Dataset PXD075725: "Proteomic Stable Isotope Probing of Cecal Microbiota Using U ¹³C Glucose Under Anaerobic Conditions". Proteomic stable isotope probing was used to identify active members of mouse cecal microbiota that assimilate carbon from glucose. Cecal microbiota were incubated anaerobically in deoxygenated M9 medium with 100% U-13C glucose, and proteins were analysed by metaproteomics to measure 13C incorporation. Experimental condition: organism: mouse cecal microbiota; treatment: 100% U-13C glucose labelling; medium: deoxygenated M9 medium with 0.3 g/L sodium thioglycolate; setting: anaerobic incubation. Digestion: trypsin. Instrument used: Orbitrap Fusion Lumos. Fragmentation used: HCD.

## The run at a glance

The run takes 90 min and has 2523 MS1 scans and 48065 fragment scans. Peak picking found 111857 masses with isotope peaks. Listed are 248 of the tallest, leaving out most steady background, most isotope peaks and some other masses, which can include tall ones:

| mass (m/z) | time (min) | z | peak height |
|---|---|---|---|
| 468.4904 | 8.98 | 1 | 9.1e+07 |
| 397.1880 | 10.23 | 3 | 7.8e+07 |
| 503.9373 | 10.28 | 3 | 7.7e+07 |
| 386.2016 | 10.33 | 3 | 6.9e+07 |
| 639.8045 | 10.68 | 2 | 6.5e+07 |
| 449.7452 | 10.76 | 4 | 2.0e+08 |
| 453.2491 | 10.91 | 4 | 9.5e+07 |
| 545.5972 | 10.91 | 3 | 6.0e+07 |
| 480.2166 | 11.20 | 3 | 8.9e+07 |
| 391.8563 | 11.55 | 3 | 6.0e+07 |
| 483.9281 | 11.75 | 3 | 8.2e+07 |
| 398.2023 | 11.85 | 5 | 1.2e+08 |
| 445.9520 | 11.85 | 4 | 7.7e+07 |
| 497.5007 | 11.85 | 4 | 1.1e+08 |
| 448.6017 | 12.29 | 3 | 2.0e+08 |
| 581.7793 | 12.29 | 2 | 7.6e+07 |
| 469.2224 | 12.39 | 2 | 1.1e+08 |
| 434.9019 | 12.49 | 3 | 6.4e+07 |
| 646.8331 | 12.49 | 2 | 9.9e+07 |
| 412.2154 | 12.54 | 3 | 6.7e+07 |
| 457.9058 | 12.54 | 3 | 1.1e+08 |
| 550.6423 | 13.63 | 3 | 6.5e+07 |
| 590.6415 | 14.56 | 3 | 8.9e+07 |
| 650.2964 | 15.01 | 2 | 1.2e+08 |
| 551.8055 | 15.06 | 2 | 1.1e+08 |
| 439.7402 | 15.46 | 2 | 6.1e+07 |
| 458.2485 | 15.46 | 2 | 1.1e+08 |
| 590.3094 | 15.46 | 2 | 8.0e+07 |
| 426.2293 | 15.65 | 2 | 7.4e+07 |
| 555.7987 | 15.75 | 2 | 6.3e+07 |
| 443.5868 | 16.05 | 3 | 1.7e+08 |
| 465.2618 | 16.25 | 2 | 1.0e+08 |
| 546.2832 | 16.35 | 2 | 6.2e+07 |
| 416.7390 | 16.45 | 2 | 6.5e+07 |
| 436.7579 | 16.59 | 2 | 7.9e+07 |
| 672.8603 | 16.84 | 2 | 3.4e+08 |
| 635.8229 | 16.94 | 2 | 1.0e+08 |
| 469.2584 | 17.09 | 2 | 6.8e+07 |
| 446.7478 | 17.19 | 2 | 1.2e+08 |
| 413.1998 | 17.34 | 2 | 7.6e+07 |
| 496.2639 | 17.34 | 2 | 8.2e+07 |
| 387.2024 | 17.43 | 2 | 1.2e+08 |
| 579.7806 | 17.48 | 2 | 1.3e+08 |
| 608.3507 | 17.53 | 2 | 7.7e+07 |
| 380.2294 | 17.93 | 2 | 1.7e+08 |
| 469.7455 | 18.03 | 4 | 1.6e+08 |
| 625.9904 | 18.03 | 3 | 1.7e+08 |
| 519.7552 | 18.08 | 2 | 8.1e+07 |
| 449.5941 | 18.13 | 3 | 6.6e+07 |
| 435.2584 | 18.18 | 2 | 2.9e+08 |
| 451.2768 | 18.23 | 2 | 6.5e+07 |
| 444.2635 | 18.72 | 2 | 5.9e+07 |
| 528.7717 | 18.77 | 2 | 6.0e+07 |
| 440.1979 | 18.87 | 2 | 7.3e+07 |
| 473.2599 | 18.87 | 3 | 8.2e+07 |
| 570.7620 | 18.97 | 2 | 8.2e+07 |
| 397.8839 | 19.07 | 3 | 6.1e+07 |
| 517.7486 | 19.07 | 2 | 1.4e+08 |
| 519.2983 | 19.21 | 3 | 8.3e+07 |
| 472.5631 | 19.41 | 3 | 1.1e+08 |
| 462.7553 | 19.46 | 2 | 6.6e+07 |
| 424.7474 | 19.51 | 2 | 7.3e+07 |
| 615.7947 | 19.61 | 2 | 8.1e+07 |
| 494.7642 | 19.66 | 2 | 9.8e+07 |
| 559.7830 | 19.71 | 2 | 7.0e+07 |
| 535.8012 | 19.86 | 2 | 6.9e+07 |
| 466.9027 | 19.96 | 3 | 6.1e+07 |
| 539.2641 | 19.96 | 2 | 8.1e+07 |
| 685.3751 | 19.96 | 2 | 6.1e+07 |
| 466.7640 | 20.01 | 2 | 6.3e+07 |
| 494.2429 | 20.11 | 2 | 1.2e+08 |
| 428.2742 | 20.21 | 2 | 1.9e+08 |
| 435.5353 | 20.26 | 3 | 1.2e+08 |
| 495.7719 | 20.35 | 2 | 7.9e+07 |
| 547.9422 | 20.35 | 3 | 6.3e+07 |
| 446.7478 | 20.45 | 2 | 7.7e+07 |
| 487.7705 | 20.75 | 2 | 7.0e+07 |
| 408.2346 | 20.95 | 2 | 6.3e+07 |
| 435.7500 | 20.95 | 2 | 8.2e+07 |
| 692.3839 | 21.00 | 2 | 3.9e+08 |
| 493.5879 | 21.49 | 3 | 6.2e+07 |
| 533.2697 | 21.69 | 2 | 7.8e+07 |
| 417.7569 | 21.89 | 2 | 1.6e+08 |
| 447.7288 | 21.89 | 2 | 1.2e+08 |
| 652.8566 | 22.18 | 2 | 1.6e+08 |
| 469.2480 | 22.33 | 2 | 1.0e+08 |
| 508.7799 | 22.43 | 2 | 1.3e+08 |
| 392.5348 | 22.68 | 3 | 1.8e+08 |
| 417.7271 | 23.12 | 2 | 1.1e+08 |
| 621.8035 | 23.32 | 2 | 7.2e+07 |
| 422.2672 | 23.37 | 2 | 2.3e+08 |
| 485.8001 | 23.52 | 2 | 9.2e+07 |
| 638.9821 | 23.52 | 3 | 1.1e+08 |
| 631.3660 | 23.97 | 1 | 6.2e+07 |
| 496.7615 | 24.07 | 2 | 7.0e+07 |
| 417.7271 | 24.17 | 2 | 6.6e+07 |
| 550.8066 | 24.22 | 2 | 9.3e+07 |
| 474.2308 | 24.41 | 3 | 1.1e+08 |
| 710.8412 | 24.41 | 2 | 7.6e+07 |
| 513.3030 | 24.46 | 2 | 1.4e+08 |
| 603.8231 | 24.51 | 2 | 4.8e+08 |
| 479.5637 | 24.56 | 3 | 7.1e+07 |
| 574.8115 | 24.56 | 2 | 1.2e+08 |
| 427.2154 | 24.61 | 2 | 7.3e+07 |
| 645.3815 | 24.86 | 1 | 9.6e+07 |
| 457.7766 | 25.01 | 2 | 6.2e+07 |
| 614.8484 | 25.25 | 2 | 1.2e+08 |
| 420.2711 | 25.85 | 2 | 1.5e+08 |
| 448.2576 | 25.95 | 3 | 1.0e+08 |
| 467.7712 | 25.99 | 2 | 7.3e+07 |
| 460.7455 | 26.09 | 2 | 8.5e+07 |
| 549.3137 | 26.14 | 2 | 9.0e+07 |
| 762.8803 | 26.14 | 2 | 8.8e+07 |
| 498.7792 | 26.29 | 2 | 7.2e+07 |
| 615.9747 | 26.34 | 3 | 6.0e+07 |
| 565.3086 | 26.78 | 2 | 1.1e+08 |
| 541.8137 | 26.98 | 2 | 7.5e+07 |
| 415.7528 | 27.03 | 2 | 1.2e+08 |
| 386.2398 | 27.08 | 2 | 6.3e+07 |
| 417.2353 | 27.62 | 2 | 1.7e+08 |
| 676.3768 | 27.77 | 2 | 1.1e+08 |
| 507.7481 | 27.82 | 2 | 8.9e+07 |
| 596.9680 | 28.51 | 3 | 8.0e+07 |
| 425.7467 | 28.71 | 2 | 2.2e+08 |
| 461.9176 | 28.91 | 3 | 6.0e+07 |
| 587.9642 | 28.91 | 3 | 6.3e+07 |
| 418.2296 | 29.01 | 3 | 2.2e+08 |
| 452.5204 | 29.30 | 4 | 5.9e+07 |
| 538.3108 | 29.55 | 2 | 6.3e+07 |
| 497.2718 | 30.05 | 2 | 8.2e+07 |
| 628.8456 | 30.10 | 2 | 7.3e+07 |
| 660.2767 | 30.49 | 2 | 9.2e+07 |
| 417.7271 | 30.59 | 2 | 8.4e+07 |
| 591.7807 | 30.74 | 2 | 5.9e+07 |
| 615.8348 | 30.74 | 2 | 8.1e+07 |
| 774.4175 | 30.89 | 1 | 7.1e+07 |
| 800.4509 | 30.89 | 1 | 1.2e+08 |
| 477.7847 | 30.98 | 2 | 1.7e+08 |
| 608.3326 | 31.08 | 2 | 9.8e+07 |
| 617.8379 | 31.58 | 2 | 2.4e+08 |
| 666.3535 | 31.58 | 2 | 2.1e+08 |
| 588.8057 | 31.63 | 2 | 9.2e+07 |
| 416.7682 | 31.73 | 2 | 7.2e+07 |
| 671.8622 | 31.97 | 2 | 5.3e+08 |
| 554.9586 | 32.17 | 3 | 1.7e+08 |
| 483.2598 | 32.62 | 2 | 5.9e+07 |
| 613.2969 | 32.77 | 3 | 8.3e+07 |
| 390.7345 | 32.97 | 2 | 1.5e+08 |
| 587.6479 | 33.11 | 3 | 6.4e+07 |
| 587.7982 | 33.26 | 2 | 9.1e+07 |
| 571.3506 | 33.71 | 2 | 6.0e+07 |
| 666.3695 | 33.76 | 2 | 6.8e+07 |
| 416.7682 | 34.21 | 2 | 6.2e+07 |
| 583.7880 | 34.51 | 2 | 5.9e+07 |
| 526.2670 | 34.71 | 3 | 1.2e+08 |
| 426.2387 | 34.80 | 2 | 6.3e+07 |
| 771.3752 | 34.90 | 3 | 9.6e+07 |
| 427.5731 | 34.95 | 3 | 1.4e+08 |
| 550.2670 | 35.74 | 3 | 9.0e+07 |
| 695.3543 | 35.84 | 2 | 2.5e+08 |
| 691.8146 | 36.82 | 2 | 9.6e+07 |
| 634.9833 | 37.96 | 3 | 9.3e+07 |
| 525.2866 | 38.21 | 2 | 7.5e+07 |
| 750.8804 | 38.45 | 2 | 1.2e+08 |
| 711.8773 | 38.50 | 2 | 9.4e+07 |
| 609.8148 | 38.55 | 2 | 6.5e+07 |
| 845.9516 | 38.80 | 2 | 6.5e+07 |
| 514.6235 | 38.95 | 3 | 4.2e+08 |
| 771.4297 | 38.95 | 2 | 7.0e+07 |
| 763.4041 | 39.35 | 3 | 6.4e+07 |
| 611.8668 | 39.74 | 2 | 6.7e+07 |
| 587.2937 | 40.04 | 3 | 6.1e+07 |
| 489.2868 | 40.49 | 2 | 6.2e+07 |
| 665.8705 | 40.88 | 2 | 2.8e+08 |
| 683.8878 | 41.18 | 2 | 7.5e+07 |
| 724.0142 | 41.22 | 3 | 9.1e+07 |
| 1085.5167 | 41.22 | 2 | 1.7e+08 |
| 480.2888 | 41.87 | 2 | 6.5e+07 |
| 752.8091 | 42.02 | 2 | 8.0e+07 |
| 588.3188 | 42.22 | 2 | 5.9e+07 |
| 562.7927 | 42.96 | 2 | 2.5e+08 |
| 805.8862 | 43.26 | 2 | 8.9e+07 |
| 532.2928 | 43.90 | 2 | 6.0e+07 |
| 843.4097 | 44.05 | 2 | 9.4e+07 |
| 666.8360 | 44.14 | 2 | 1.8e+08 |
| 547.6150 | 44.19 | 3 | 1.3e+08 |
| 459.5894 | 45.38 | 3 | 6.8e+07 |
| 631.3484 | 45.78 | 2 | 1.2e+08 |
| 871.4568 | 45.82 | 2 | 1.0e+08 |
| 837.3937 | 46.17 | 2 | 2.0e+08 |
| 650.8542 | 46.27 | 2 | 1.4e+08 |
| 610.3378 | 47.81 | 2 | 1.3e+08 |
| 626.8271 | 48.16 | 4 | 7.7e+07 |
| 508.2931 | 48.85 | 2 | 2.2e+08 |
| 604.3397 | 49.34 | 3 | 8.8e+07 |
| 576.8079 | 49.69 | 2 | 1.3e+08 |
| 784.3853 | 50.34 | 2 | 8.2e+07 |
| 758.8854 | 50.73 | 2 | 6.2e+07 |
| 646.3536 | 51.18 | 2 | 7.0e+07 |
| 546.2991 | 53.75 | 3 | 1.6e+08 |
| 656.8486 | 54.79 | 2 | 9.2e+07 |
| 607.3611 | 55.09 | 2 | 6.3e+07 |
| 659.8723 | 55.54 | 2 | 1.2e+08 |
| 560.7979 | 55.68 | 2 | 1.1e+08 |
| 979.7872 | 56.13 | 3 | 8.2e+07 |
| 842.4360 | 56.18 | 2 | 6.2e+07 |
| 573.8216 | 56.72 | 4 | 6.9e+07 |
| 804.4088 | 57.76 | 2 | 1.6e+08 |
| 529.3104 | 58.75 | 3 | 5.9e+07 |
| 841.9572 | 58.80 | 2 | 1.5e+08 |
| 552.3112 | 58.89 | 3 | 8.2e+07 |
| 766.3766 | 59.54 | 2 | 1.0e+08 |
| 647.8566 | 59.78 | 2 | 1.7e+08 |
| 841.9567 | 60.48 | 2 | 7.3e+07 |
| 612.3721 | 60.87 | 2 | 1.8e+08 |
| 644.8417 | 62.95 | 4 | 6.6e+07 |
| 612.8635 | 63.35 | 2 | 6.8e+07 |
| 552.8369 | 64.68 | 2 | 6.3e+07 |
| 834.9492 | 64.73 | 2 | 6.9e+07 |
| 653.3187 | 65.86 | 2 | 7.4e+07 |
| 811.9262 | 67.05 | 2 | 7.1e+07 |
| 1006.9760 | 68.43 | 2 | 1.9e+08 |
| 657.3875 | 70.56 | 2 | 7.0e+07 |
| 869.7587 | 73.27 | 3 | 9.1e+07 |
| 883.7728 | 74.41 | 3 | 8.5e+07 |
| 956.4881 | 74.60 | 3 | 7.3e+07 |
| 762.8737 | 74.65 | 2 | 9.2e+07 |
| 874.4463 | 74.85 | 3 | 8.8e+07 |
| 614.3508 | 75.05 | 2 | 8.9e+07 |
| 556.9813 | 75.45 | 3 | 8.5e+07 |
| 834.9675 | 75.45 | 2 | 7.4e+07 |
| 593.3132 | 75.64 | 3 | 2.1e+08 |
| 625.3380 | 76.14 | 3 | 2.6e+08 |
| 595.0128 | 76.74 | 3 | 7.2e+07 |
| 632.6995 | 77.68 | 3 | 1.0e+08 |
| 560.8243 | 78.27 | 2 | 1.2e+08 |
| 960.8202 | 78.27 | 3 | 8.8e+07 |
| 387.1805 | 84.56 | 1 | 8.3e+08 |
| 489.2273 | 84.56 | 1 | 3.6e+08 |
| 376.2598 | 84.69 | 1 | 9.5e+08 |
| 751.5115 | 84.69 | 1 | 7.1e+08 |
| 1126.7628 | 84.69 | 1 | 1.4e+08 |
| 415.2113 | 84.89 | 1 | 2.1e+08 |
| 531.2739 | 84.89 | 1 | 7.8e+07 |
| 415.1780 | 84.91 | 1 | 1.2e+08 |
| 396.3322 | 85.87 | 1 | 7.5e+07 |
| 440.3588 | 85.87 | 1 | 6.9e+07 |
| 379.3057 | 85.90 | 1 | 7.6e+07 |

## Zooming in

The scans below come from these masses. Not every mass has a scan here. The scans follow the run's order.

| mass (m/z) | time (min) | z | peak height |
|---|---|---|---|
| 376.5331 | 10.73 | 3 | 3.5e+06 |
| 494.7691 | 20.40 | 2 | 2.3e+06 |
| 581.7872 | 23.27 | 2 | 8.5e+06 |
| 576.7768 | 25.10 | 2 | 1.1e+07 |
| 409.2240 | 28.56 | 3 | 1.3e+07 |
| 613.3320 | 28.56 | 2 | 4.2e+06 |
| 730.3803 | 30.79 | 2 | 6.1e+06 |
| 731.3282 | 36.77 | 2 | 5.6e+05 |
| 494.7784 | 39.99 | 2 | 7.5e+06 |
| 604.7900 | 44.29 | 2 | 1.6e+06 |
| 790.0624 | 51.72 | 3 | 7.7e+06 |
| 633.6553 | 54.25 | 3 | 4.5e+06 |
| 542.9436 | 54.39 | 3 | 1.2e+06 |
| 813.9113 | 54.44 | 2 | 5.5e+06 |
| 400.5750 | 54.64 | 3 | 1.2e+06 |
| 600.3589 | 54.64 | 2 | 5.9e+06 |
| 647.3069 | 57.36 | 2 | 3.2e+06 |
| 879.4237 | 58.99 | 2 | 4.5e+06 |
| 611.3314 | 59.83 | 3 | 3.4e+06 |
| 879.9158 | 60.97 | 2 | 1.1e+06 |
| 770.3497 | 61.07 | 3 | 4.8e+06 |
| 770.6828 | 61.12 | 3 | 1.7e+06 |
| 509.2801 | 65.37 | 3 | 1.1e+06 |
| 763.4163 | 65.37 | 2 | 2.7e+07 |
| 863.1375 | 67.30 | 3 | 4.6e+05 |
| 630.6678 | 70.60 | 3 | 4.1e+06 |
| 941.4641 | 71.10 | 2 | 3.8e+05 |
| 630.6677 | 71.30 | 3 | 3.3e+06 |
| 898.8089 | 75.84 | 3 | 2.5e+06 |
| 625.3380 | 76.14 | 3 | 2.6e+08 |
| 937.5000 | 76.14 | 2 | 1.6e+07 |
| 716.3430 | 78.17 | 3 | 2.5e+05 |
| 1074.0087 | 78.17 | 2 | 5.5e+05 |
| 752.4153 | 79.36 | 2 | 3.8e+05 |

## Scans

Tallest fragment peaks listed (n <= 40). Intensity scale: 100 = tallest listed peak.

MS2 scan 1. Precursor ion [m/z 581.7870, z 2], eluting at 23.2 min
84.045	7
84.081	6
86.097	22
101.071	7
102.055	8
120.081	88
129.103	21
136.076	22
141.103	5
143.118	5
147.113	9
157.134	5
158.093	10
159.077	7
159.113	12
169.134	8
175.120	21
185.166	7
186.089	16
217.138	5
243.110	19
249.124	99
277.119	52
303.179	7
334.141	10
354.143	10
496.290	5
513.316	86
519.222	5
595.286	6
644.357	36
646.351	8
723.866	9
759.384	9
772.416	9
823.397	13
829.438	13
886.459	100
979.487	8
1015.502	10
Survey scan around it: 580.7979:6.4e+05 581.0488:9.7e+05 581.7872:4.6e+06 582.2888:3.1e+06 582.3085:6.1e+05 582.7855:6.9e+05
Fragment ions: y1 +R = 175.120, y2 +Q = 303.179, y4 +PL = 513.316, y5 +M = 644.357, y6 +Q = 772.416, y7 +G = 829.438, y8 +G = 886.459, y9 +E = 1015.502, b2 +FE = 277.119, b3 +G = 334.141, b5 +GQ = 519.222, y1-NH3 = 158.093, y4-NH3 = 496.290, a2 = 249.124, int GQ = 186.089, int GGQ = 243.110, immonium E-H2O = 84.045, immonium L/I = 86.097, immonium Q = 101.071, immonium E = 102.055, immonium F = 120.081
Putative IDs:
#1 FEGGQMPLQR (very high)

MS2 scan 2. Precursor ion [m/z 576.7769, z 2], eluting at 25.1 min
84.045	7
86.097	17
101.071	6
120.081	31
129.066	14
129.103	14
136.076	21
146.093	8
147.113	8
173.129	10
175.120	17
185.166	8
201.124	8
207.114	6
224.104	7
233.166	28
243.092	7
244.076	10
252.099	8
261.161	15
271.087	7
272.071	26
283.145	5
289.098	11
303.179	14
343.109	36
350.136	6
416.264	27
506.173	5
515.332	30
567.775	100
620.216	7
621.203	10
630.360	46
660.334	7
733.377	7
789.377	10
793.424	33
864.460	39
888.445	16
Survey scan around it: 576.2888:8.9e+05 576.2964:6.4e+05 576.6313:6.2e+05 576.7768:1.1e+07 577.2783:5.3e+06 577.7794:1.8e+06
Fragment ions: y1 +R = 175.120, y2 +Q = 303.179, y3 +L = 416.264, y4 +V = 515.332, y5 +D = 630.360, y6 +Y = 793.424, y7 +A = 864.460, b2 +QC(+57.02) = 289.098, b2-H2O = 271.087, b2-NH3 = 272.071, b3-NH3 = 343.109, b4-NH3 = 506.173, b5-H2O = 620.216, b5-NH3 = 621.203, a1 = 101.071, p-H2O++ = 567.775, int AYD = 350.136, immonium Q-NH3 = 84.045, immonium L/I = 86.097, immonium Y = 136.076
Putative IDs:
#1 QC(+57.02)AYDVLQR (very high)

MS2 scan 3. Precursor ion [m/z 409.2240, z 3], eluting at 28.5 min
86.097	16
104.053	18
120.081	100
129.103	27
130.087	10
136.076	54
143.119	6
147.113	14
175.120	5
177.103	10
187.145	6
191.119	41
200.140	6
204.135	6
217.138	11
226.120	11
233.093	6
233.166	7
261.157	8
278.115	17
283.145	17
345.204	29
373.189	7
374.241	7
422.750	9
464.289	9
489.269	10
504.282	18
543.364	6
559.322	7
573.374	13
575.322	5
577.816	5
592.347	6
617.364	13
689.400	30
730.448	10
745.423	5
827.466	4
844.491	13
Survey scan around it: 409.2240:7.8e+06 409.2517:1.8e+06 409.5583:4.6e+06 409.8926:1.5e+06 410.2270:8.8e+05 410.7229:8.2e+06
Fragment ions: y1 +K = 147.113, y2 +N = 261.157, y3 +L = 374.241, y4 +D = 489.269, y5 +K = 617.364, y6 +I = 730.448, y7 +N = 844.491, y7++ = 422.750, y8++ +Y = 504.282, y9++ +F = 577.816, y1-H2O = 129.103, y1-NH3 = 130.087, y7-NH3 = 827.466, a2 = 191.119, int YN = 278.115, immonium L/I = 86.097, immonium F = 120.081, immonium Y = 136.076
Putative IDs:
#1 AFYNIKDLNK (very high)

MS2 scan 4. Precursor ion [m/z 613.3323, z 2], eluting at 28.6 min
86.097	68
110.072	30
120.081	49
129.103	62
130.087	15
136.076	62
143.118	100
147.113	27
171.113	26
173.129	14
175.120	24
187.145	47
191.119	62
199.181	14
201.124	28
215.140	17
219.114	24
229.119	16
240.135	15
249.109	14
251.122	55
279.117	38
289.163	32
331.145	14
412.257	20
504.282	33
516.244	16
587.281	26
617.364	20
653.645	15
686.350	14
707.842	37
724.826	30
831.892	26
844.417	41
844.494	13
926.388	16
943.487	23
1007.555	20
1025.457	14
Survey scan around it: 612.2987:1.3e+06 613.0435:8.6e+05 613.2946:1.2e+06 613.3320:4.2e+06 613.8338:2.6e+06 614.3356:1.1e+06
The same neutral mass as scan 3, in a different charge state and at about the same time. The peaks in common include scan 3's y1, y5, y7 and y8++.
Fragment ions: y1 +K = 147.113, y5 = 617.364, y7 +NI = 844.494, y8 +Y = 1007.555, y8++ = 504.282, b2 +AF = 219.114, y1-H2O = 129.103, y1-NH3 = 130.087, a2 = 191.119, immonium L/I = 86.097, immonium F = 120.081, immonium Y = 136.076
Putative IDs:
#1 AFYNIKDLNK (high)

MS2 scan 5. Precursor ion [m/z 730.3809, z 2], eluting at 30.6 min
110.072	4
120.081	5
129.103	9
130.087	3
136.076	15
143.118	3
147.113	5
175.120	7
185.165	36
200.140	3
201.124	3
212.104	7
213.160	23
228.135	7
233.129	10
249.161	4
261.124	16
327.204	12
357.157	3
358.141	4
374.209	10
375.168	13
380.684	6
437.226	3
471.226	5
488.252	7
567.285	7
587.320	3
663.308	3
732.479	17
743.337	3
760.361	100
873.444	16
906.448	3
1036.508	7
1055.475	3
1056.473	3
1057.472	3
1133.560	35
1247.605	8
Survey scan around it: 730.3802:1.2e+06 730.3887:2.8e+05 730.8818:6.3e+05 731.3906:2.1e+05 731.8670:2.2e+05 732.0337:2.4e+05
Fragment ions: y1 +R = 175.120, y6 = 663.308, y7 +P = 760.361, y7++ = 380.684, y8 +L = 873.444, y8++ = 437.226, y9 +Y = 1036.508, y10 +P = 1133.560, y10++ = 567.285, y11 +N = 1247.605, b2 +VI = 213.160, b3 +N = 327.204, b5 +PY = 587.320, y7-NH3 = 743.337, a2 = 185.165, int IN-CO = 200.140, int NP = 212.104, int IN = 228.135, int PY-CO = 233.129, int PY = 261.124, int PYL = 374.209, int NPY = 375.168, int INPY = 488.252, immonium Y = 136.076
Putative IDs:
#1 VINPYLPGNESTR (very high)

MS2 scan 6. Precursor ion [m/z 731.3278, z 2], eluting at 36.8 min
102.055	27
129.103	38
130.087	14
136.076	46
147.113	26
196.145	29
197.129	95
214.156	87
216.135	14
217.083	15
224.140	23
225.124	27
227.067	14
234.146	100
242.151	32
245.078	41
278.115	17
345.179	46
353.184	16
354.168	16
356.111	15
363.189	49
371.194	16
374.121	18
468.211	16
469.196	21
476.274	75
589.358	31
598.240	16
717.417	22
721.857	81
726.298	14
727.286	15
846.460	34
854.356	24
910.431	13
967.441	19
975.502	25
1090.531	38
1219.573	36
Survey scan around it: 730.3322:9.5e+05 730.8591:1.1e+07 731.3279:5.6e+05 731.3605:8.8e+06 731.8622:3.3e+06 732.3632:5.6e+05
Fragment ions: y8 = 910.431, b2 +SE = 217.083, immonium E = 102.055, immonium Y = 136.076
Putative IDs:
#1 SETAYSDIDGTFR (very low)

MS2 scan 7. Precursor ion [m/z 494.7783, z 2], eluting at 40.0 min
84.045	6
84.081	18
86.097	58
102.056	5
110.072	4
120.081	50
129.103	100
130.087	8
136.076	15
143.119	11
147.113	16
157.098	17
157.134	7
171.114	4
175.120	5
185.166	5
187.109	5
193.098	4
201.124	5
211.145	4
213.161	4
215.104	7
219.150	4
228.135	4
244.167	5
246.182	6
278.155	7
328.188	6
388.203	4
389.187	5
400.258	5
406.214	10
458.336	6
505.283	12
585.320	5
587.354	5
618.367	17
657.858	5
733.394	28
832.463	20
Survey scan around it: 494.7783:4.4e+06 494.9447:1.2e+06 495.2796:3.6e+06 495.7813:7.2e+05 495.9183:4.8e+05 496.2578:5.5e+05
Fragment ions: y1 +K = 147.113, y2 +M = 278.155, y3 +Q = 406.214, y4 +V = 505.283, y5 +L = 618.367, y6 +D = 733.394, y7 +V = 832.463, b2 +GV = 157.098, y1-NH3 = 130.087, y3-H2O = 388.203, y3-NH3 = 389.187, a2 = 129.103, int LV-CO = 185.166, int VD-CO = 187.109, int LV = 213.161, int VD = 215.104, int VQ = 228.135, int VDL = 328.188, immonium Q-NH3 = 84.045, immonium K-NH3 = 84.081, immonium L/I = 86.097
Putative IDs:
#1 GVVDLVQMK (very high)

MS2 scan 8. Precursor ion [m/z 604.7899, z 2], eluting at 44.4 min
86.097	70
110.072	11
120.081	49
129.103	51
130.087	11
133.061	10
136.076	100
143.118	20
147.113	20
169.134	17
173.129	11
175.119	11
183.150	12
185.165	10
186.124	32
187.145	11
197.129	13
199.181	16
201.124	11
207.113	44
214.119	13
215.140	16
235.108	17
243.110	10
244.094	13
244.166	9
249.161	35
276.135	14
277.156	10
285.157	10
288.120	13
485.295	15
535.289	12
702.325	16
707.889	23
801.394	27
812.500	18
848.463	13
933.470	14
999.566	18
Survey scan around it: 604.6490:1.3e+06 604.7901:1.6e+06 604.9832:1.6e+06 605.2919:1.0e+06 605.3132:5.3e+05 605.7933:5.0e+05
Fragment ions: y1 +N = 133.061, b6 = 702.325, b7 +V = 801.394, y2-H2O = 243.110, y2-NH3 = 244.094, immonium L/I = 86.097, immonium F = 120.081
Putative IDs:
#1 DRDIAMVFQN (moderate)

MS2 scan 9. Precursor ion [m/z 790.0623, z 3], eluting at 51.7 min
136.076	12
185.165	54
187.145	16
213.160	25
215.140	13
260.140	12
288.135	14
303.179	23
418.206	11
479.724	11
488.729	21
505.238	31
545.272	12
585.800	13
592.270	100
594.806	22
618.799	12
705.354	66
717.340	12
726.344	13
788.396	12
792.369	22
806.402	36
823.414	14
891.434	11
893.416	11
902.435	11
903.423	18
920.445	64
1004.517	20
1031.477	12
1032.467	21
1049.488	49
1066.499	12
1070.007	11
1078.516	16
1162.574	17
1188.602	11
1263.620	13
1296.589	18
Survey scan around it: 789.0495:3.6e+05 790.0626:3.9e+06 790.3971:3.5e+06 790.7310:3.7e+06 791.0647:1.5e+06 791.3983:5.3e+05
Fragment ions: y3 +AGR = 303.179, y4 +D = 418.206, y5 +S = 505.238, y6 +S = 592.270, y7 +L = 705.354, y8 +T = 806.402, y9 +N = 920.445, y10 +E = 1049.488, y11 +L = 1162.574, y12 +T = 1263.620, y20++ = 1078.516, b2 +LV = 213.160, b8 = 891.434, b9 +I = 1004.517, y8-H2O = 788.396, y9-H2O = 902.435, y9-NH3 = 903.423, y10-H2O = 1031.477, y10-NH3 = 1032.467, y20-NH3++ = 1070.007, b11-H2O = 1188.602, b11-H2O++ = 594.806, b15-H2O++ = 823.414, a2 = 185.165, int IT-CO = 187.145, int IT = 215.140
Putative IDs:
#1 LVPQHSDNITTLENTLSSDAGR (very high)

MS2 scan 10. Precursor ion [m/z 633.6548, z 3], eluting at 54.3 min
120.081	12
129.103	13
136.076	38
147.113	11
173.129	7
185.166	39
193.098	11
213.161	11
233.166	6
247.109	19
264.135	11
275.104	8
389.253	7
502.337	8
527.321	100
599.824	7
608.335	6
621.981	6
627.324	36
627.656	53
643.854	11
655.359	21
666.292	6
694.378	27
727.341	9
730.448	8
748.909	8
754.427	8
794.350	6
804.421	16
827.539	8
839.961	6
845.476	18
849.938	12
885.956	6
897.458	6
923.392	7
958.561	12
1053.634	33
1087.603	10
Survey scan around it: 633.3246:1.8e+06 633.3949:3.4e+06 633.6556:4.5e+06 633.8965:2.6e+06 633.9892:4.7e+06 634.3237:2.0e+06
Fragment ions: y1 +K = 147.113, y3 +NK = 389.253, y4 +L = 502.337, y6 +DI = 730.448, y7 +D = 845.476, y8 +L = 958.561, y9 +E = 1087.603, y10++ +Q = 608.335, y11++ +A = 643.854, y12++ +T = 694.378, y14++ +GY = 804.421, y15++ +Y = 885.956, y1-H2O = 129.103, y10-NH3++ = 599.824, b2-NH3 = 275.104, b6-H2O = 666.292, b7-H2O = 794.350, b8-H2O = 923.392, a2 = 264.135, p-H2O+++ = 627.656, immonium Y = 136.076
Putative IDs:
#1 QYGYTAQELDDILNKK (very high)

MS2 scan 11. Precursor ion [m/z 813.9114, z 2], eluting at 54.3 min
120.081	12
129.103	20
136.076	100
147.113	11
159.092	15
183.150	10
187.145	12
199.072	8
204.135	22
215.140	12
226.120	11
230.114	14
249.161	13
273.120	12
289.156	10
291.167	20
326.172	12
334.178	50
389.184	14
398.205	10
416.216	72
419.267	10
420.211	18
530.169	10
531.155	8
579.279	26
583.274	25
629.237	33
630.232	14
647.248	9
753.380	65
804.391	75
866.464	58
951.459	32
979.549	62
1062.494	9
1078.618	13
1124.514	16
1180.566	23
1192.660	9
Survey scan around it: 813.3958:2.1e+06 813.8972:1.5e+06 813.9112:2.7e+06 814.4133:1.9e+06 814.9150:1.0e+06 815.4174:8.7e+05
Fragment ions: y1 +K = 147.113, y2 +G = 204.135, y4 +PD = 416.216, y5 +Y = 579.279, y7 +PQ = 804.391, y8 +F = 951.459, y10 +TQ = 1180.566, b3 +IGY = 334.178, y1-H2O = 129.103, y4-H2O = 398.205, y9-NH3 = 1062.494, int LT-CO = 187.145, int LT = 215.140, int PQ = 226.120, int TQ = 230.114, int PQY = 389.184, immonium F = 120.081, immonium Y = 136.076
Putative IDs:
#1 IGYLTQFPQYPDGK (very high)

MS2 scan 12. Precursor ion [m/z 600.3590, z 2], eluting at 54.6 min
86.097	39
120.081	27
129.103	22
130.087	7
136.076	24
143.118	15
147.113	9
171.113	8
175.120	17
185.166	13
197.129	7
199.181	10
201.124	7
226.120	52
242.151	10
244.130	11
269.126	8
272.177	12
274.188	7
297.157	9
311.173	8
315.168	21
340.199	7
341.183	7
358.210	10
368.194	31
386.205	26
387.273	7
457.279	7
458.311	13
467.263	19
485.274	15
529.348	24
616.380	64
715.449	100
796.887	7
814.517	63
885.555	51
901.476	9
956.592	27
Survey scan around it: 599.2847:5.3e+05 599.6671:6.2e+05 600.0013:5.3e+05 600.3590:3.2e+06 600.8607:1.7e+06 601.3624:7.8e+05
Fragment ions: y1 +R = 175.120, y2 +V = 274.188, y3 +L = 387.273, y4 +A = 458.311, y5 +A = 529.348, y6 +S = 616.380, y7 +V = 715.449, y8 +V = 814.517, y9 +A = 885.555, y10 +A = 956.592, b3 +GSV = 244.130, b4 +A = 315.168, b5 +A = 386.205, b6 +V = 485.274, b3-H2O = 226.120, b4-H2O = 297.157, b5-H2O = 368.194, b6-H2O = 467.263, a5 = 358.210, a6 = 457.279, int VA-CO = 143.118, int VA = 171.113, int VAA = 242.151, immonium L/I = 86.097
Putative IDs:
#1 GSVAAVVSAALVR (very high)

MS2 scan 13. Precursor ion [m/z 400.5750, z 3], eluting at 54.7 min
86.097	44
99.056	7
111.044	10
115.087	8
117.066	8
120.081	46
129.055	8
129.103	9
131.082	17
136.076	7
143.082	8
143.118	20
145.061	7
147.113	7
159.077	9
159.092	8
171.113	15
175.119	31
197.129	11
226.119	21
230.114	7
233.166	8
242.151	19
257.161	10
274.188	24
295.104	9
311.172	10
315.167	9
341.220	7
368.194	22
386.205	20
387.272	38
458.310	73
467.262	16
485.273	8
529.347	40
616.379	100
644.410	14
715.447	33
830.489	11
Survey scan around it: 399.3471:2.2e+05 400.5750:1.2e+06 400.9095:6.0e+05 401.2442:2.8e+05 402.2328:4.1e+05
The same neutral mass as scan 12, at another charge and at about the same time. Recurring here: that scan's b6, y1, y2, y3, y4, y5, y6 and y7.
Fragment ions: y1 +R = 175.119, y2 +V = 274.188, y3 +L = 387.272, y4 +A = 458.310, y5 +A = 529.347, y6 +S = 616.379, y7 +V = 715.447, b2 +GS = 145.061, b4 +VA = 315.167, b5 +A = 386.205, b6 +V = 485.273, y2-NH3 = 257.161, b3-H2O = 226.119, b5-H2O = 368.194, b6-H2O = 467.262, a2 = 117.066, int AA-CO = 115.087, int SA-CO = 131.082, int AA = 143.082, int VA-CO = 143.118, int SA = 159.077, int VA = 171.113, int SAA = 230.114, int VAA = 242.151, int VAAV = 341.220, immonium L/I = 86.097
Putative IDs:
#1 GSVAAVVSAALVR (very high)

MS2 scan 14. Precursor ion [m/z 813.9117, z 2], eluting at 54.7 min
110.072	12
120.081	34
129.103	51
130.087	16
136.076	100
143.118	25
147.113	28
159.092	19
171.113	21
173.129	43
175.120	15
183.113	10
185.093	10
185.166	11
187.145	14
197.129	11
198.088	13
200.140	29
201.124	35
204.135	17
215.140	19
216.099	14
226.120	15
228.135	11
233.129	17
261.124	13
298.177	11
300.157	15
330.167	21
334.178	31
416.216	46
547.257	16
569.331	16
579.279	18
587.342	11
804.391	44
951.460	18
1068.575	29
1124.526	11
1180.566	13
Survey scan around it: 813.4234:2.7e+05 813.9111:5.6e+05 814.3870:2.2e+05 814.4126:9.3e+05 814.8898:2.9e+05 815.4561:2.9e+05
Same precursor as scan 11 and at about the same time. Recurring here: scan 11's b3, y1, y2, y4, y5, y7, y8 and y10.
Fragment ions: y1 +K = 147.113, y2 +G = 204.135, y4 +PD = 416.216, y5 +Y = 579.279, y7 +PQ = 804.391, y8 +F = 951.460, y10 +TQ = 1180.566, b2 +IG = 171.113, b3 +Y = 334.178, y1-H2O = 129.103, y1-NH3 = 130.087, a2 = 143.118, int LT-CO = 187.145, int LT-H2O = 197.129, int LT = 215.140, int PQ = 226.120, int YP-CO = 233.129, int YP = 261.124, immonium F = 120.081, immonium Y = 136.076
Putative IDs:
#1 IGYLTQFPQYPDGK (very high)

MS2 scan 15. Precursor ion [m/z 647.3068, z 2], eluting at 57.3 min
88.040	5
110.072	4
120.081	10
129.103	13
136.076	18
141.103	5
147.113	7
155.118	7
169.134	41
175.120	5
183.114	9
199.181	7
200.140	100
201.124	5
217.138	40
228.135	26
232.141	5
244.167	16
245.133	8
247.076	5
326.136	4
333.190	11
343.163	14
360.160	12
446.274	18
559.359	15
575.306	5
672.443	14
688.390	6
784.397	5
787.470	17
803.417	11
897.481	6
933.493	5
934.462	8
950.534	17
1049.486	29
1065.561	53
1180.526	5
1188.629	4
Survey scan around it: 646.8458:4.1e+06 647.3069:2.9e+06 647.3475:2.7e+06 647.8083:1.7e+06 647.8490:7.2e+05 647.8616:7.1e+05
Fragment ions: y1 +K = 147.113, y5 = 575.306, y6 +I = 688.390, y7 +D = 803.417, y8 +M = 934.462, y9 +D = 1049.486, y10 +M = 1180.526, b2 +LM = 245.133, b3 +D = 360.160, y1-H2O = 129.103, a2 = 217.138, immonium D = 88.040
Putative IDs:
#1 LMDMDIDEALK (very high)
Another precursor seems to contribute: NIDYDLIITGR [z=2] - y1 = 175.120, b2 = 228.135, y2 = 232.141, y3 = 333.190, b3 = 343.163, y4 = 446.274, y5 = 559.359, y6 = 672.443, y7 = 787.470, y8 = 950.534, y9 = 1065.561

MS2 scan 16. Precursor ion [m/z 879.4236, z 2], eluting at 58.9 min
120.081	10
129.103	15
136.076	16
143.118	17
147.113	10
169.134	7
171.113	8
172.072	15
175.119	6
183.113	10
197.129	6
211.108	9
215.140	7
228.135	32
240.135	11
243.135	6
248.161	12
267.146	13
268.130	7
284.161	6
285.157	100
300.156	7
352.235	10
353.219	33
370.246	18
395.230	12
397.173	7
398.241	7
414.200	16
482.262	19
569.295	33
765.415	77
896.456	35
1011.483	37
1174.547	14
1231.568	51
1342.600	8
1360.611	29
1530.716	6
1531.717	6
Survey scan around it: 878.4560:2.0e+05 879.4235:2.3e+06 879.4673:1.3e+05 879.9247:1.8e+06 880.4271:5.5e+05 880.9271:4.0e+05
Fragment ions: y1 +K = 147.113, y2 +T = 248.161, y3 +F = 395.230, y4 +S = 482.262, y5 +S = 569.295, y7 +PV = 765.415, y8 +M = 896.456, y9 +D = 1011.483, y10 +Y = 1174.547, y11 +G = 1231.568, y12 +E = 1360.611, y14 +GL = 1530.716, b2 +IN = 228.135, b3 +G = 285.157, b4 +L = 398.241, y1-H2O = 129.103, y12-H2O = 1342.600, b2-NH3 = 211.108, b3-H2O = 267.146, b3-NH3 = 268.130, a4 = 370.246, int GL-CO = 143.118, int PV-CO = 169.134, int GL = 171.113, int NG = 172.072, int PV = 197.129, int LE-CO = 215.140, int LE = 243.135, int PVS = 284.161, int GLE = 300.156, int NGLE = 414.200, immonium F = 120.081, immonium Y = 136.076, y14 M+1 = 1531.717
Putative IDs:
#1 INGLEGYDMPVSSFTK (very high)

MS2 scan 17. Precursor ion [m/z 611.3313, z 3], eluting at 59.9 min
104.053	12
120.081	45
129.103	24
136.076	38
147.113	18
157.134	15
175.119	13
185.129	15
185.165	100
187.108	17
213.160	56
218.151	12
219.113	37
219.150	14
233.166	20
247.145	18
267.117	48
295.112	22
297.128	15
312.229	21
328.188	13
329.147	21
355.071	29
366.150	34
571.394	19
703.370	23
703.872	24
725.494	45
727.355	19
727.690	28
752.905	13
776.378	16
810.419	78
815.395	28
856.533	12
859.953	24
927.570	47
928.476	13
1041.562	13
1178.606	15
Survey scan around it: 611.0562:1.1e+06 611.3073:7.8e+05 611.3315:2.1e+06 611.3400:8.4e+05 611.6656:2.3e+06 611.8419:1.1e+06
Fragment ions: y1 +K = 147.113, y2 +A = 218.151, y10 = 1178.606, y12++ +NL = 703.370, y13++ +V = 752.905, y14++ +D = 810.419, y15++ +V = 859.953, b2 +IV = 213.160, b3 +D = 328.188, y1-H2O = 129.103, a2 = 185.165, int DVN = 329.147, immonium F = 120.081, y12++ M+1 = 703.872
Putative IDs:
#1 IVDVNLNEEEKALFAK (high)
Another precursor seems to contribute: YMAMPVIIGVK [z=2] - b2 = 295.112, b3 = 366.150, y7 = 725.494, y8 = 856.533, y9 = 927.570

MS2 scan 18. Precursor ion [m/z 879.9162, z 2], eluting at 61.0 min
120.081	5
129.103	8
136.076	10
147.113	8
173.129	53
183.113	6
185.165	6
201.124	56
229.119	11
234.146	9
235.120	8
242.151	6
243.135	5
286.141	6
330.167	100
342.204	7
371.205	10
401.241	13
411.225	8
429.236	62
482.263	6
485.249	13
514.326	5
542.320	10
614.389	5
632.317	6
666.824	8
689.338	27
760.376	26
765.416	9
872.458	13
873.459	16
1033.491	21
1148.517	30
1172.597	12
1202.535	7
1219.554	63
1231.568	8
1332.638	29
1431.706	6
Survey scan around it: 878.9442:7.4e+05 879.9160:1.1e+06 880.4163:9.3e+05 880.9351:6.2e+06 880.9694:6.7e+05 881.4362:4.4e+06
Against scan 16, the neutral mass is about 0.99 Da heavier. Shared peaks include scan 16's y1, y4, y7 and y11. Shifted by that mass: scan 16's b2 to 229.119, b3 to 286.141.
Fragment ions: y1 +K = 147.113, y4 +SFT = 482.263, y7 +PVS = 765.416, y11 = 1231.568, b2 +IN(+0.98) = 229.119, b3 +G = 286.141, y1-H2O = 129.103, a2 = 201.124, immonium F = 120.081, immonium Y = 136.076
Putative IDs:
#1 IN(+0.98)GLEGYDMPVSSFTK (moderate)

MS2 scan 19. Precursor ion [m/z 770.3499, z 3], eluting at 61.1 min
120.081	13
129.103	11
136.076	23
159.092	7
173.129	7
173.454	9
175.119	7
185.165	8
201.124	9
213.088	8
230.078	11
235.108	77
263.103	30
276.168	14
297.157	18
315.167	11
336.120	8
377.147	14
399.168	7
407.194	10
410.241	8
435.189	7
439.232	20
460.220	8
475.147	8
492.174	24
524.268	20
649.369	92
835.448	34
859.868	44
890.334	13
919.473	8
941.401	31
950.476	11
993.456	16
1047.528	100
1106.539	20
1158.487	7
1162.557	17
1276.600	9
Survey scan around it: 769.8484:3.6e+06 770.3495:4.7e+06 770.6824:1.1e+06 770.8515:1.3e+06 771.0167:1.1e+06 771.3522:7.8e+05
Fragment ions: y10 = 1158.487, y15++ = 859.868, y16++ +Y = 941.401, b4 = 315.167, y1-H2O = 129.103, b4-H2O = 297.157, b5-H2O = 410.241, immonium F = 120.081, immonium Y = 136.076
Putative IDs:
#1 GGISIYPFANMGDADHQDLC(+57.02)K (high)
Another precursor seems to contribute: DFNDPDWPIYTR [z=2] - y1 = 175.119, b2 = 263.103, y2 = 276.168, b3 = 377.147, y3 = 439.232, b4 = 492.174, y5 = 649.369, y6 = 835.448, b7 = 890.334, y7 = 950.476, y8 = 1047.528, y9 = 1162.557, y10 = 1276.600

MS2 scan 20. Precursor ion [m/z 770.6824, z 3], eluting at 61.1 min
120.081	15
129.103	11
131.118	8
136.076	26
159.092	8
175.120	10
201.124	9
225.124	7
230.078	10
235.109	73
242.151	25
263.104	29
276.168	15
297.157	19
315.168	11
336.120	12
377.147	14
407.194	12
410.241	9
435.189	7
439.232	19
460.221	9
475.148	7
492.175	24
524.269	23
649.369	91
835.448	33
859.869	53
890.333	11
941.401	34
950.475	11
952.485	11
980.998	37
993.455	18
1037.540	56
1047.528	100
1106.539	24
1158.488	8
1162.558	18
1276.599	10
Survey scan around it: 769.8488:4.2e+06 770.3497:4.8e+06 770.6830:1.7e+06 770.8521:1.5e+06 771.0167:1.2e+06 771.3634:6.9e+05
Fragment ions: y10 = 1158.488, y15++ = 859.869, y16++ +Y = 941.401, b4 = 315.168, y1-H2O = 129.103, b4-H2O = 297.157, b5-H2O = 410.241, immonium F = 120.081, immonium Y = 136.076
Putative IDs:
#1 GGISIYPFANMGDADHQDLC(+57.02)K via the M+1 peak (high)

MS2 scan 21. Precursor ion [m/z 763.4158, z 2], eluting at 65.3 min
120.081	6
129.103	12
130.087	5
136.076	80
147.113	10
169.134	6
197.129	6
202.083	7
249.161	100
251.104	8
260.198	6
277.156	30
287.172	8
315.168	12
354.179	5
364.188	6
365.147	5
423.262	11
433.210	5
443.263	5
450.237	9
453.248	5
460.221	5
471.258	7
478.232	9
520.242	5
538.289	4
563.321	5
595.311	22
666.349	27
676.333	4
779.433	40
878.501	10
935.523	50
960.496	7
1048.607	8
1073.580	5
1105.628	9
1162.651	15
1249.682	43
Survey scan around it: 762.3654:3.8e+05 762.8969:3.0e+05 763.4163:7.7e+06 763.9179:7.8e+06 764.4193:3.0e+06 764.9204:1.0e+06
Fragment ions: y1 +K = 147.113, y2 +I = 260.198, y3 +Y = 423.262, y4 +D = 538.289, y5 +G = 595.311, y6 +A = 666.349, y7 +L = 779.433, y8 +V = 878.501, y9 +G = 935.523, y10 +L = 1048.607, y11 +G = 1105.628, y12 +G = 1162.651, y13 +S = 1249.682, b2 +IY = 277.156, b3 +S = 364.188, b5 +GG = 478.232, y1-H2O = 129.103, y1-NH3 = 130.087, b5-H2O = 460.221, a2 = 249.161, a5 = 450.237, int SGG = 202.083, int YS = 251.104, int SGGL = 315.168, int YSGG = 365.147, immonium Y = 136.076
Putative IDs:
#1 IYSGGLGVLAGDYIK (moderate)
#2 IYSGGLGVLAGDYLK (very low)
These differ only by I and L, which have the same mass.

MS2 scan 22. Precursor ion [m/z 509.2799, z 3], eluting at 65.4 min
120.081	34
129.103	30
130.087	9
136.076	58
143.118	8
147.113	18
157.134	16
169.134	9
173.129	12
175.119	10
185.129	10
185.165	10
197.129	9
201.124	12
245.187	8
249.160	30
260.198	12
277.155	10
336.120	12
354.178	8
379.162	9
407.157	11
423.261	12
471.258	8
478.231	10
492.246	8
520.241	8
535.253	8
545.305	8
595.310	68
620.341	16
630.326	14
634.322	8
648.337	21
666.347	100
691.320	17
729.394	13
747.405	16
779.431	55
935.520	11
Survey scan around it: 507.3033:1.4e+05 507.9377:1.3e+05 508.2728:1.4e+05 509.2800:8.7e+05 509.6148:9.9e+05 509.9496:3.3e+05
Fragment ions: y1 +K = 147.113, y2 +I = 260.198, y3 +Y = 423.261, y5 +GD = 595.310, y6 +A = 666.347, y7 +L = 779.431, y9 +GV = 935.520, b2 +IY = 277.155, b5 +SGG = 478.231, b7 +LG = 648.337, b8 +V = 747.405, y1-H2O = 129.103, y1-NH3 = 130.087, b7-H2O = 630.326, b8-H2O = 729.394, a2 = 249.160, a7 = 620.341, int LA-CO = 157.134, int LA = 185.129, int GDY = 336.120, int AGDY = 407.157, immonium Y = 136.076
Putative IDs:
#1 IYSGGLGVLAGDYIK (moderate)
#2 IYSGGLGVLAGDYLK (very low)
These differ only by I and L, which have the same mass.

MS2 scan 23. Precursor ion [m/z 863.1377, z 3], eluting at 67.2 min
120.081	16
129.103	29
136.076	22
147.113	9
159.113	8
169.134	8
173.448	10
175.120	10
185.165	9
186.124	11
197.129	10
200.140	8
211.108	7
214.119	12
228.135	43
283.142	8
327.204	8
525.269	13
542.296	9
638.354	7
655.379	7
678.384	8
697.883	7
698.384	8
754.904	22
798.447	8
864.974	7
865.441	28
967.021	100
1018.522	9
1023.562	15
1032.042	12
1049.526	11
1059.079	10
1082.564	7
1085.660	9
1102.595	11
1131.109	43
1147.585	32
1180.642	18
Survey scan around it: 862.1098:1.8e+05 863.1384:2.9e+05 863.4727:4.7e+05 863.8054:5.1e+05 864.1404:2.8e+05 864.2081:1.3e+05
Fragment ions: y1 +R = 175.120, y12++ = 697.883, y13++ +N = 754.904, y17++ = 967.021, y18++ +L = 1023.562, y19++ +A = 1059.079, y20++ +S = 1102.595, y21++ +G = 1131.109, y22++ +V = 1180.642, b2 +IN = 228.135, b3 +V = 327.204, b6 +GSA = 542.296, b7 +L = 655.379, b2-NH3 = 211.108, b6-NH3 = 525.269, b7-NH3 = 638.354, a2 = 200.140, int PV-CO = 169.134, int NV-CO = 186.124, int PV = 197.129, int NV = 214.119, immonium Y = 136.076, y12++ M+1 = 698.384
Putative IDs:
#1 INVGSALPVLDNPPEPYIVRGPNR (high)

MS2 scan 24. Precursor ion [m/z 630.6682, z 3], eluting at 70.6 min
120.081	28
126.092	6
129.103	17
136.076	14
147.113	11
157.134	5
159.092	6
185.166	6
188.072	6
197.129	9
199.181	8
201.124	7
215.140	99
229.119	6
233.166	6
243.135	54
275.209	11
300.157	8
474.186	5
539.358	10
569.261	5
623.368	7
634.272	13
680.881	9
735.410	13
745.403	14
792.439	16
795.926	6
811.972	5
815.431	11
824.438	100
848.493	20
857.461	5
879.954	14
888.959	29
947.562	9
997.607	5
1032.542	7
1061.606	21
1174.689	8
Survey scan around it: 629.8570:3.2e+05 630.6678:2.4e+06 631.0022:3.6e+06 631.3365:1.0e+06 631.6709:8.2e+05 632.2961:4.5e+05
Fragment ions: y1 +K = 147.113, y2 +K = 275.209, y6 = 735.410, y7 +I = 848.493, y8 +V = 947.562, y9 +N = 1061.606, y10 +L = 1174.689, y11++ +A = 623.368, y12++ +D = 680.881, y13++ +E = 745.403, y14++ +T = 795.926, y15++ +G = 824.438, y16++ +E = 888.959, b2 +LE = 243.135, b3 +G = 300.157, y1-H2O = 129.103, y9-CH4SO = 997.607, y15-CH4SO++ = 792.439, y15-H2O++ = 815.431, y16-H2O++ = 879.954, a2 = 215.140
Putative IDs:
#1 LEGTEDALNVIM(+15.99)EAIKK (very high)

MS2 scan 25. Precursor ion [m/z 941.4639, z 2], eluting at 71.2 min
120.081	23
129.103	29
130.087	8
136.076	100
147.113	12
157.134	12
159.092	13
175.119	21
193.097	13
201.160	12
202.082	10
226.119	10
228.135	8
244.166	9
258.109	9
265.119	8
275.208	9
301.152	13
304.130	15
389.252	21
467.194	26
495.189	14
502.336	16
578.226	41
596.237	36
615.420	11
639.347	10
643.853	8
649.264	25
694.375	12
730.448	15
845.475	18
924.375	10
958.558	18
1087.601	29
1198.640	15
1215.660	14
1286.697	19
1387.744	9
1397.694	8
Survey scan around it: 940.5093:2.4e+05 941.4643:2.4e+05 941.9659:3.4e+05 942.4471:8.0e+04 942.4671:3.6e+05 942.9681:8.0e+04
Relative to scan 10, this peptide measures about 17.03 Da lighter. Recurring here: scan 10's y3, y4, y6, y7, y8, y9, y11++ and y12++.
Fragment ions: y1 +K = 147.113, y2 +K = 275.208, y3 +N = 389.252, y4 +L = 502.336, y5 +I = 615.420, y6 +D = 730.448, y7 +D = 845.475, y8 +L = 958.558, y9 +E = 1087.601, y10 +Q = 1215.660, y11 +A = 1286.697, y11++ = 643.853, y12 +T = 1387.744, y12++ = 694.375, b4 = 495.189, b5 +T = 596.237, b8 +AQE = 924.375, y1-H2O = 129.103, y1-NH3 = 130.087, y10-NH3 = 1198.640, b5-H2O = 578.226, b6-H2O = 649.264, a3 = 304.130, a4 = 467.194, int LN = 228.135, int QE = 258.109, int YT = 265.119, int TAQ = 301.152, immonium Y = 136.076
Putative IDs:
#1 (-17.03)-QYGYTAQELDDILNKK (very high)

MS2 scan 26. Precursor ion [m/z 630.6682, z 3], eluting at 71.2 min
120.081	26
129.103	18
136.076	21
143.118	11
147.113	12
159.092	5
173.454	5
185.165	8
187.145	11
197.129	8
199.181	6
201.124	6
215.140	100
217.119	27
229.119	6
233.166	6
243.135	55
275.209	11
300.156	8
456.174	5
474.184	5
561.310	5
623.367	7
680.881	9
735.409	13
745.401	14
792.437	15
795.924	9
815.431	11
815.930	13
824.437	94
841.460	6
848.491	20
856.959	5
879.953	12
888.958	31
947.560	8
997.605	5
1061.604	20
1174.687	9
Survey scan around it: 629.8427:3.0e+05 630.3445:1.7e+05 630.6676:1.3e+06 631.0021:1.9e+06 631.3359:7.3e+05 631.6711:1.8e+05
The same precursor as scan 24. The peaks in common include scan 24's y9, y10, y11++, y12++, y13++, y14++, y15++ and y16++.
Fragment ions: y1 +K = 147.113, y2 +K = 275.209, y6 = 735.409, y7 +I = 848.491, y8 +V = 947.560, y9 +N = 1061.604, y10 +L = 1174.687, y11++ +A = 623.367, y12++ +D = 680.881, y13++ +E = 745.401, y14++ +T = 795.924, y15++ +G = 824.437, y16++ +E = 888.958, b2 +LE = 243.135, b3 +G = 300.156, y1-H2O = 129.103, y9-CH4SO = 997.605, y15-CH4SO++ = 792.437, y15-H2O++ = 815.431, y15-NH3++ = 815.930, y16-CH4SO++ = 856.959, y16-H2O++ = 879.953, a2 = 215.140
Putative IDs:
#1 LEGTEDALNVIM(+15.99)EAIKK (very high)

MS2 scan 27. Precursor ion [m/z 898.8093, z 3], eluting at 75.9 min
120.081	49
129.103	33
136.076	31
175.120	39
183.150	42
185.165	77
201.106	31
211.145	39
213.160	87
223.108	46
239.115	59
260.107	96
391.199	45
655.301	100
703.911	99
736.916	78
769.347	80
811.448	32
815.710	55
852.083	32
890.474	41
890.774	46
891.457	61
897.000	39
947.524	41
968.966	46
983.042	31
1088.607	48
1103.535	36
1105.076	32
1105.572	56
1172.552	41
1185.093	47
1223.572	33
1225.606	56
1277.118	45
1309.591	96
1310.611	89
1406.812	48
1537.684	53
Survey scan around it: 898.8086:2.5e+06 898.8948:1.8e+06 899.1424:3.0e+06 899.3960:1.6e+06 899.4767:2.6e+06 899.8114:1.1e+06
Fragment ions: y1 +R = 175.120, y12 = 1406.812, y12++ = 703.911, y16++ = 897.000, y17++ +T = 947.524, y18++ +A = 983.042, y20++ +DE = 1105.076, y21++ +C(+57.02) = 1185.093, b2 +VL = 213.160, a2 = 185.165, y20++ M+1 = 1105.572
Putative IDs:
#1 VLLC(+57.02)DEATSALDPQTTQSILHLIR (high)

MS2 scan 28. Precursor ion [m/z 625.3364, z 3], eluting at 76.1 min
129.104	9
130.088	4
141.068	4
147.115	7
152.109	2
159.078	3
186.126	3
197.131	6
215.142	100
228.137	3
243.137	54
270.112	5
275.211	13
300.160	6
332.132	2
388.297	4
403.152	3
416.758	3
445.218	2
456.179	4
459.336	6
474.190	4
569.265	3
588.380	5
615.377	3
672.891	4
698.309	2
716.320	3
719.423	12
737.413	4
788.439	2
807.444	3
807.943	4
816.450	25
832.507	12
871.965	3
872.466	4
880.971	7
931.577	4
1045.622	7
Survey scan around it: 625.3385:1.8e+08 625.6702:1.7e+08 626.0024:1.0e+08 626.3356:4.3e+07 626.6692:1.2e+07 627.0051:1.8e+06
Against scan 24, the neutral mass is about 16.00 Da lighter. Shared peaks include that scan's b2, b3, y1 and y2. Moved by the same mass, divided by the ion's charge: that scan's y6 to 719.423, y7 to 832.507, y8 to 931.577, y9 to 1045.622, y11++ to 615.377.
Fragment ions: y1 +K = 147.115, y2 +K = 275.211, y3 +I = 388.297, y4 +A = 459.336, y5 +E = 588.380, y6 +M = 719.423, y7 +I = 832.507, y7++ = 416.758, y8 +V = 931.577, y9 +N = 1045.622, y11++ +AL = 615.377, y12++ +D = 672.891, y13++ +E = 737.413, y15++ +GT = 816.450, y16++ +E = 880.971, b2 +LE = 243.137, b3 +G = 300.160, b7 = 716.320, y1-H2O = 129.104, y1-NH3 = 130.088, y15-H2O++ = 807.444, y15-NH3++ = 807.943, y16-H2O++ = 871.965, b7-H2O = 698.309, a2 = 215.142, int GT-H2O = 141.068, int GT = 159.078, int LN = 228.137, int MEA = 332.132, int GTED = 403.152, int IMEA = 445.218, y16-H2O++ M+1 = 872.466
Putative IDs:
#1 LEGTEDALNVIMEAIKK (very high)

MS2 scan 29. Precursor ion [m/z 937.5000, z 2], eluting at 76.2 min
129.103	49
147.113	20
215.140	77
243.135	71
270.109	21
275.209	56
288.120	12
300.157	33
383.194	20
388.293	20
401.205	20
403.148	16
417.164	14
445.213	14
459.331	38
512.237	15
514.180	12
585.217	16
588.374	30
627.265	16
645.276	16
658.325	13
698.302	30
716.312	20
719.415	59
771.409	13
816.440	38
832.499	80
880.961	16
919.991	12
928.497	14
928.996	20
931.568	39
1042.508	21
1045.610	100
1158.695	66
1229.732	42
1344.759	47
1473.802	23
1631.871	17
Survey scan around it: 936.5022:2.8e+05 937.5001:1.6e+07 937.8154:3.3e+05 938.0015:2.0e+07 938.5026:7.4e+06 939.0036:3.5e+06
Same neutral mass as scan 28, at another charge and at about the same time. Shared peaks include scan 28's y4, y5, y6, y7, y8, y9, y15++ and y16++.
Fragment ions: y1 +K = 147.113, y2 +K = 275.209, y3 +I = 388.293, y4 +A = 459.331, y5 +E = 588.374, y6 +M = 719.415, y7 +I = 832.499, y8 +V = 931.568, y9 +N = 1045.610, y10 +L = 1158.695, y11 +A = 1229.732, y12 +D = 1344.759, y13 +E = 1473.802, y15 +GT = 1631.871, y15++ = 816.440, y16++ +E = 880.961, b2 +LE = 243.135, b3 +G = 300.157, b4 +T = 401.205, b6 +ED = 645.276, b7 +A = 716.312, b10 +LNV = 1042.508, y1-H2O = 129.103, b4-H2O = 383.194, b5-H2O = 512.237, b6-H2O = 627.265, b7-H2O = 698.302, a2 = 215.140, p-H2O++ = 928.497, p-NH3++ = 928.996, int EGT-H2O = 270.109, int EGT = 288.120, int GTED = 403.148, int EGTE = 417.164, int IMEA = 445.213
Putative IDs:
#1 LEGTEDALNVIMEAIKK (very high)

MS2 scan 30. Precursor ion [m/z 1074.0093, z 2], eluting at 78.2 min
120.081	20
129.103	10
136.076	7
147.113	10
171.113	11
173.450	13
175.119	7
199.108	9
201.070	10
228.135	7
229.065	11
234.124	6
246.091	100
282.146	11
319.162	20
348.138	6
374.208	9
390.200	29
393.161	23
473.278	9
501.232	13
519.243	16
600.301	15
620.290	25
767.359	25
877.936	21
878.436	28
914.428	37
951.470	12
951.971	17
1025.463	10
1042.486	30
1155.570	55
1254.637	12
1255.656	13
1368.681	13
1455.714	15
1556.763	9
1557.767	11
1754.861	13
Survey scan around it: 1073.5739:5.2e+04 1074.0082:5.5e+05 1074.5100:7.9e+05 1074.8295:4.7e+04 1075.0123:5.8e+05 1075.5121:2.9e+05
Fragment ions: y1 +K = 147.113, y3 +GD = 319.162, y4 +A = 390.200, y5 +E = 519.243, y6 +T = 620.290, y7 +F = 767.359, y8 +F = 914.428, y9 +Q = 1042.486, y10 +L = 1155.570, y11 +V = 1254.637, y12 +N = 1368.681, y13 +S = 1455.714, y14 +T = 1556.763, y16 +PT = 1754.861, y16++ = 877.936, y17++ +F = 951.470, b2 +MN = 246.091, b3 +F = 393.161, y1-H2O = 129.103, y5-H2O = 501.232, y9-NH3 = 1025.463, b2-NH3 = 229.065, int PT-CO = 171.113, int PT = 199.108, int PTTSNV = 600.301, immonium F = 120.081, y16++ M+1 = 878.436, y17++ M+1 = 951.971, y14 M+1 = 1557.767
Putative IDs:
#1 MNFPTTSNVLQFFTEAGDK (very high)

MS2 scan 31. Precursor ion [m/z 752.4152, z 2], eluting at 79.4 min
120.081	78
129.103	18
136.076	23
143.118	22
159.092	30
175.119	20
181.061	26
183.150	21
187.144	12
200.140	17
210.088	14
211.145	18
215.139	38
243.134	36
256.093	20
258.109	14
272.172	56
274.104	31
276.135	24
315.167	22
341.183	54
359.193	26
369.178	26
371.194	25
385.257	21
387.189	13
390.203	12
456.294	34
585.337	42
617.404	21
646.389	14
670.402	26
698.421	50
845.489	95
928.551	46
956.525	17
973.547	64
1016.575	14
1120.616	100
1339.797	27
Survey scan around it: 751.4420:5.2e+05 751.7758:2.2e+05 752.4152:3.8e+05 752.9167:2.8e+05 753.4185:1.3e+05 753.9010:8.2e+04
Fragment ions: y5 = 617.404, y8 +PDV = 928.551, b2 +EI = 243.134, b3 +F = 390.203, y1-H2O = 129.103, a2 = 215.139, immonium F = 120.081, immonium W = 159.092
Putative IDs:
#1 EIFWPDVPLFLK (moderate)

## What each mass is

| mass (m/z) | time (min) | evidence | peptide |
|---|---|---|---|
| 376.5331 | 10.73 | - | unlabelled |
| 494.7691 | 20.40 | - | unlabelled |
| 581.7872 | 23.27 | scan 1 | FEGGQMPLQR |
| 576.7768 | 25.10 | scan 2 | QC(+57.02)AYDVLQR |
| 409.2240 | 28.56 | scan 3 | AFYNIKDLNK |
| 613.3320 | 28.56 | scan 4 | AFYNIKDLNK |
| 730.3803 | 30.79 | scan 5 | VINPYLPGNESTR |
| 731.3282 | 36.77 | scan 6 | SETAYSDIDGTFR (only a guess) |
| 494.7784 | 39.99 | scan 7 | GVVDLVQMK |
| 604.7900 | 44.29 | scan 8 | DRDIAMVFQN (uncertain) |
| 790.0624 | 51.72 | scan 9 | LVPQHSDNITTLENTLSSDAGR |
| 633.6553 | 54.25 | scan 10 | QYGYTAQELDDILNKK |
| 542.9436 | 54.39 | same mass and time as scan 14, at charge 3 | IGYLTQFPQYPDGK |
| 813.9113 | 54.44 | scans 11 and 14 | IGYLTQFPQYPDGK |
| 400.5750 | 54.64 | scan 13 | GSVAAVVSAALVR |
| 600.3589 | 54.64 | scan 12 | GSVAAVVSAALVR |
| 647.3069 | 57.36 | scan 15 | LMDMDIDEALK |
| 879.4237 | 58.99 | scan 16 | INGLEGYDMPVSSFTK |
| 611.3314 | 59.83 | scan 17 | IVDVNLNEEEKALFAK |
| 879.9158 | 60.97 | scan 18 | IN(+0.98)GLEGYDMPVSSFTK (uncertain) |
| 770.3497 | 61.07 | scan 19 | GGISIYPFANMGDADHQDLC(+57.02)K |
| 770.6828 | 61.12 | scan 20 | GGISIYPFANMGDADHQDLC(+57.02)K via the M+1 peak |
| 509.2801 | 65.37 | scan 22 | IYSGGLGVLAGDYIK (I or L uncertain) |
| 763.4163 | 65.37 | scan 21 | IYSGGLGVLAGDYIK (I or L uncertain) |
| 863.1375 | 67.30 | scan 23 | INVGSALPVLDNPPEPYIVRGPNR |
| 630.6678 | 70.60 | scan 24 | LEGTEDALNVIM(+15.99)EAIKK |
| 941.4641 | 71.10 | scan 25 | (-17.03)-QYGYTAQELDDILNKK |
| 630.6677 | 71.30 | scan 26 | LEGTEDALNVIM(+15.99)EAIKK |
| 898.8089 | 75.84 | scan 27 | VLLC(+57.02)DEATSALDPQTTQSILHLIR |
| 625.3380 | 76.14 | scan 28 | LEGTEDALNVIMEAIKK |
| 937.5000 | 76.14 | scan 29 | LEGTEDALNVIMEAIKK |
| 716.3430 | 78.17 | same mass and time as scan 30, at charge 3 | MNFPTTSNVLQFFTEAGDK |
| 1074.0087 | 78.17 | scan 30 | MNFPTTSNVLQFFTEAGDK |
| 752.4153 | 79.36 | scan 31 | EIFWPDVPLFLK (uncertain) |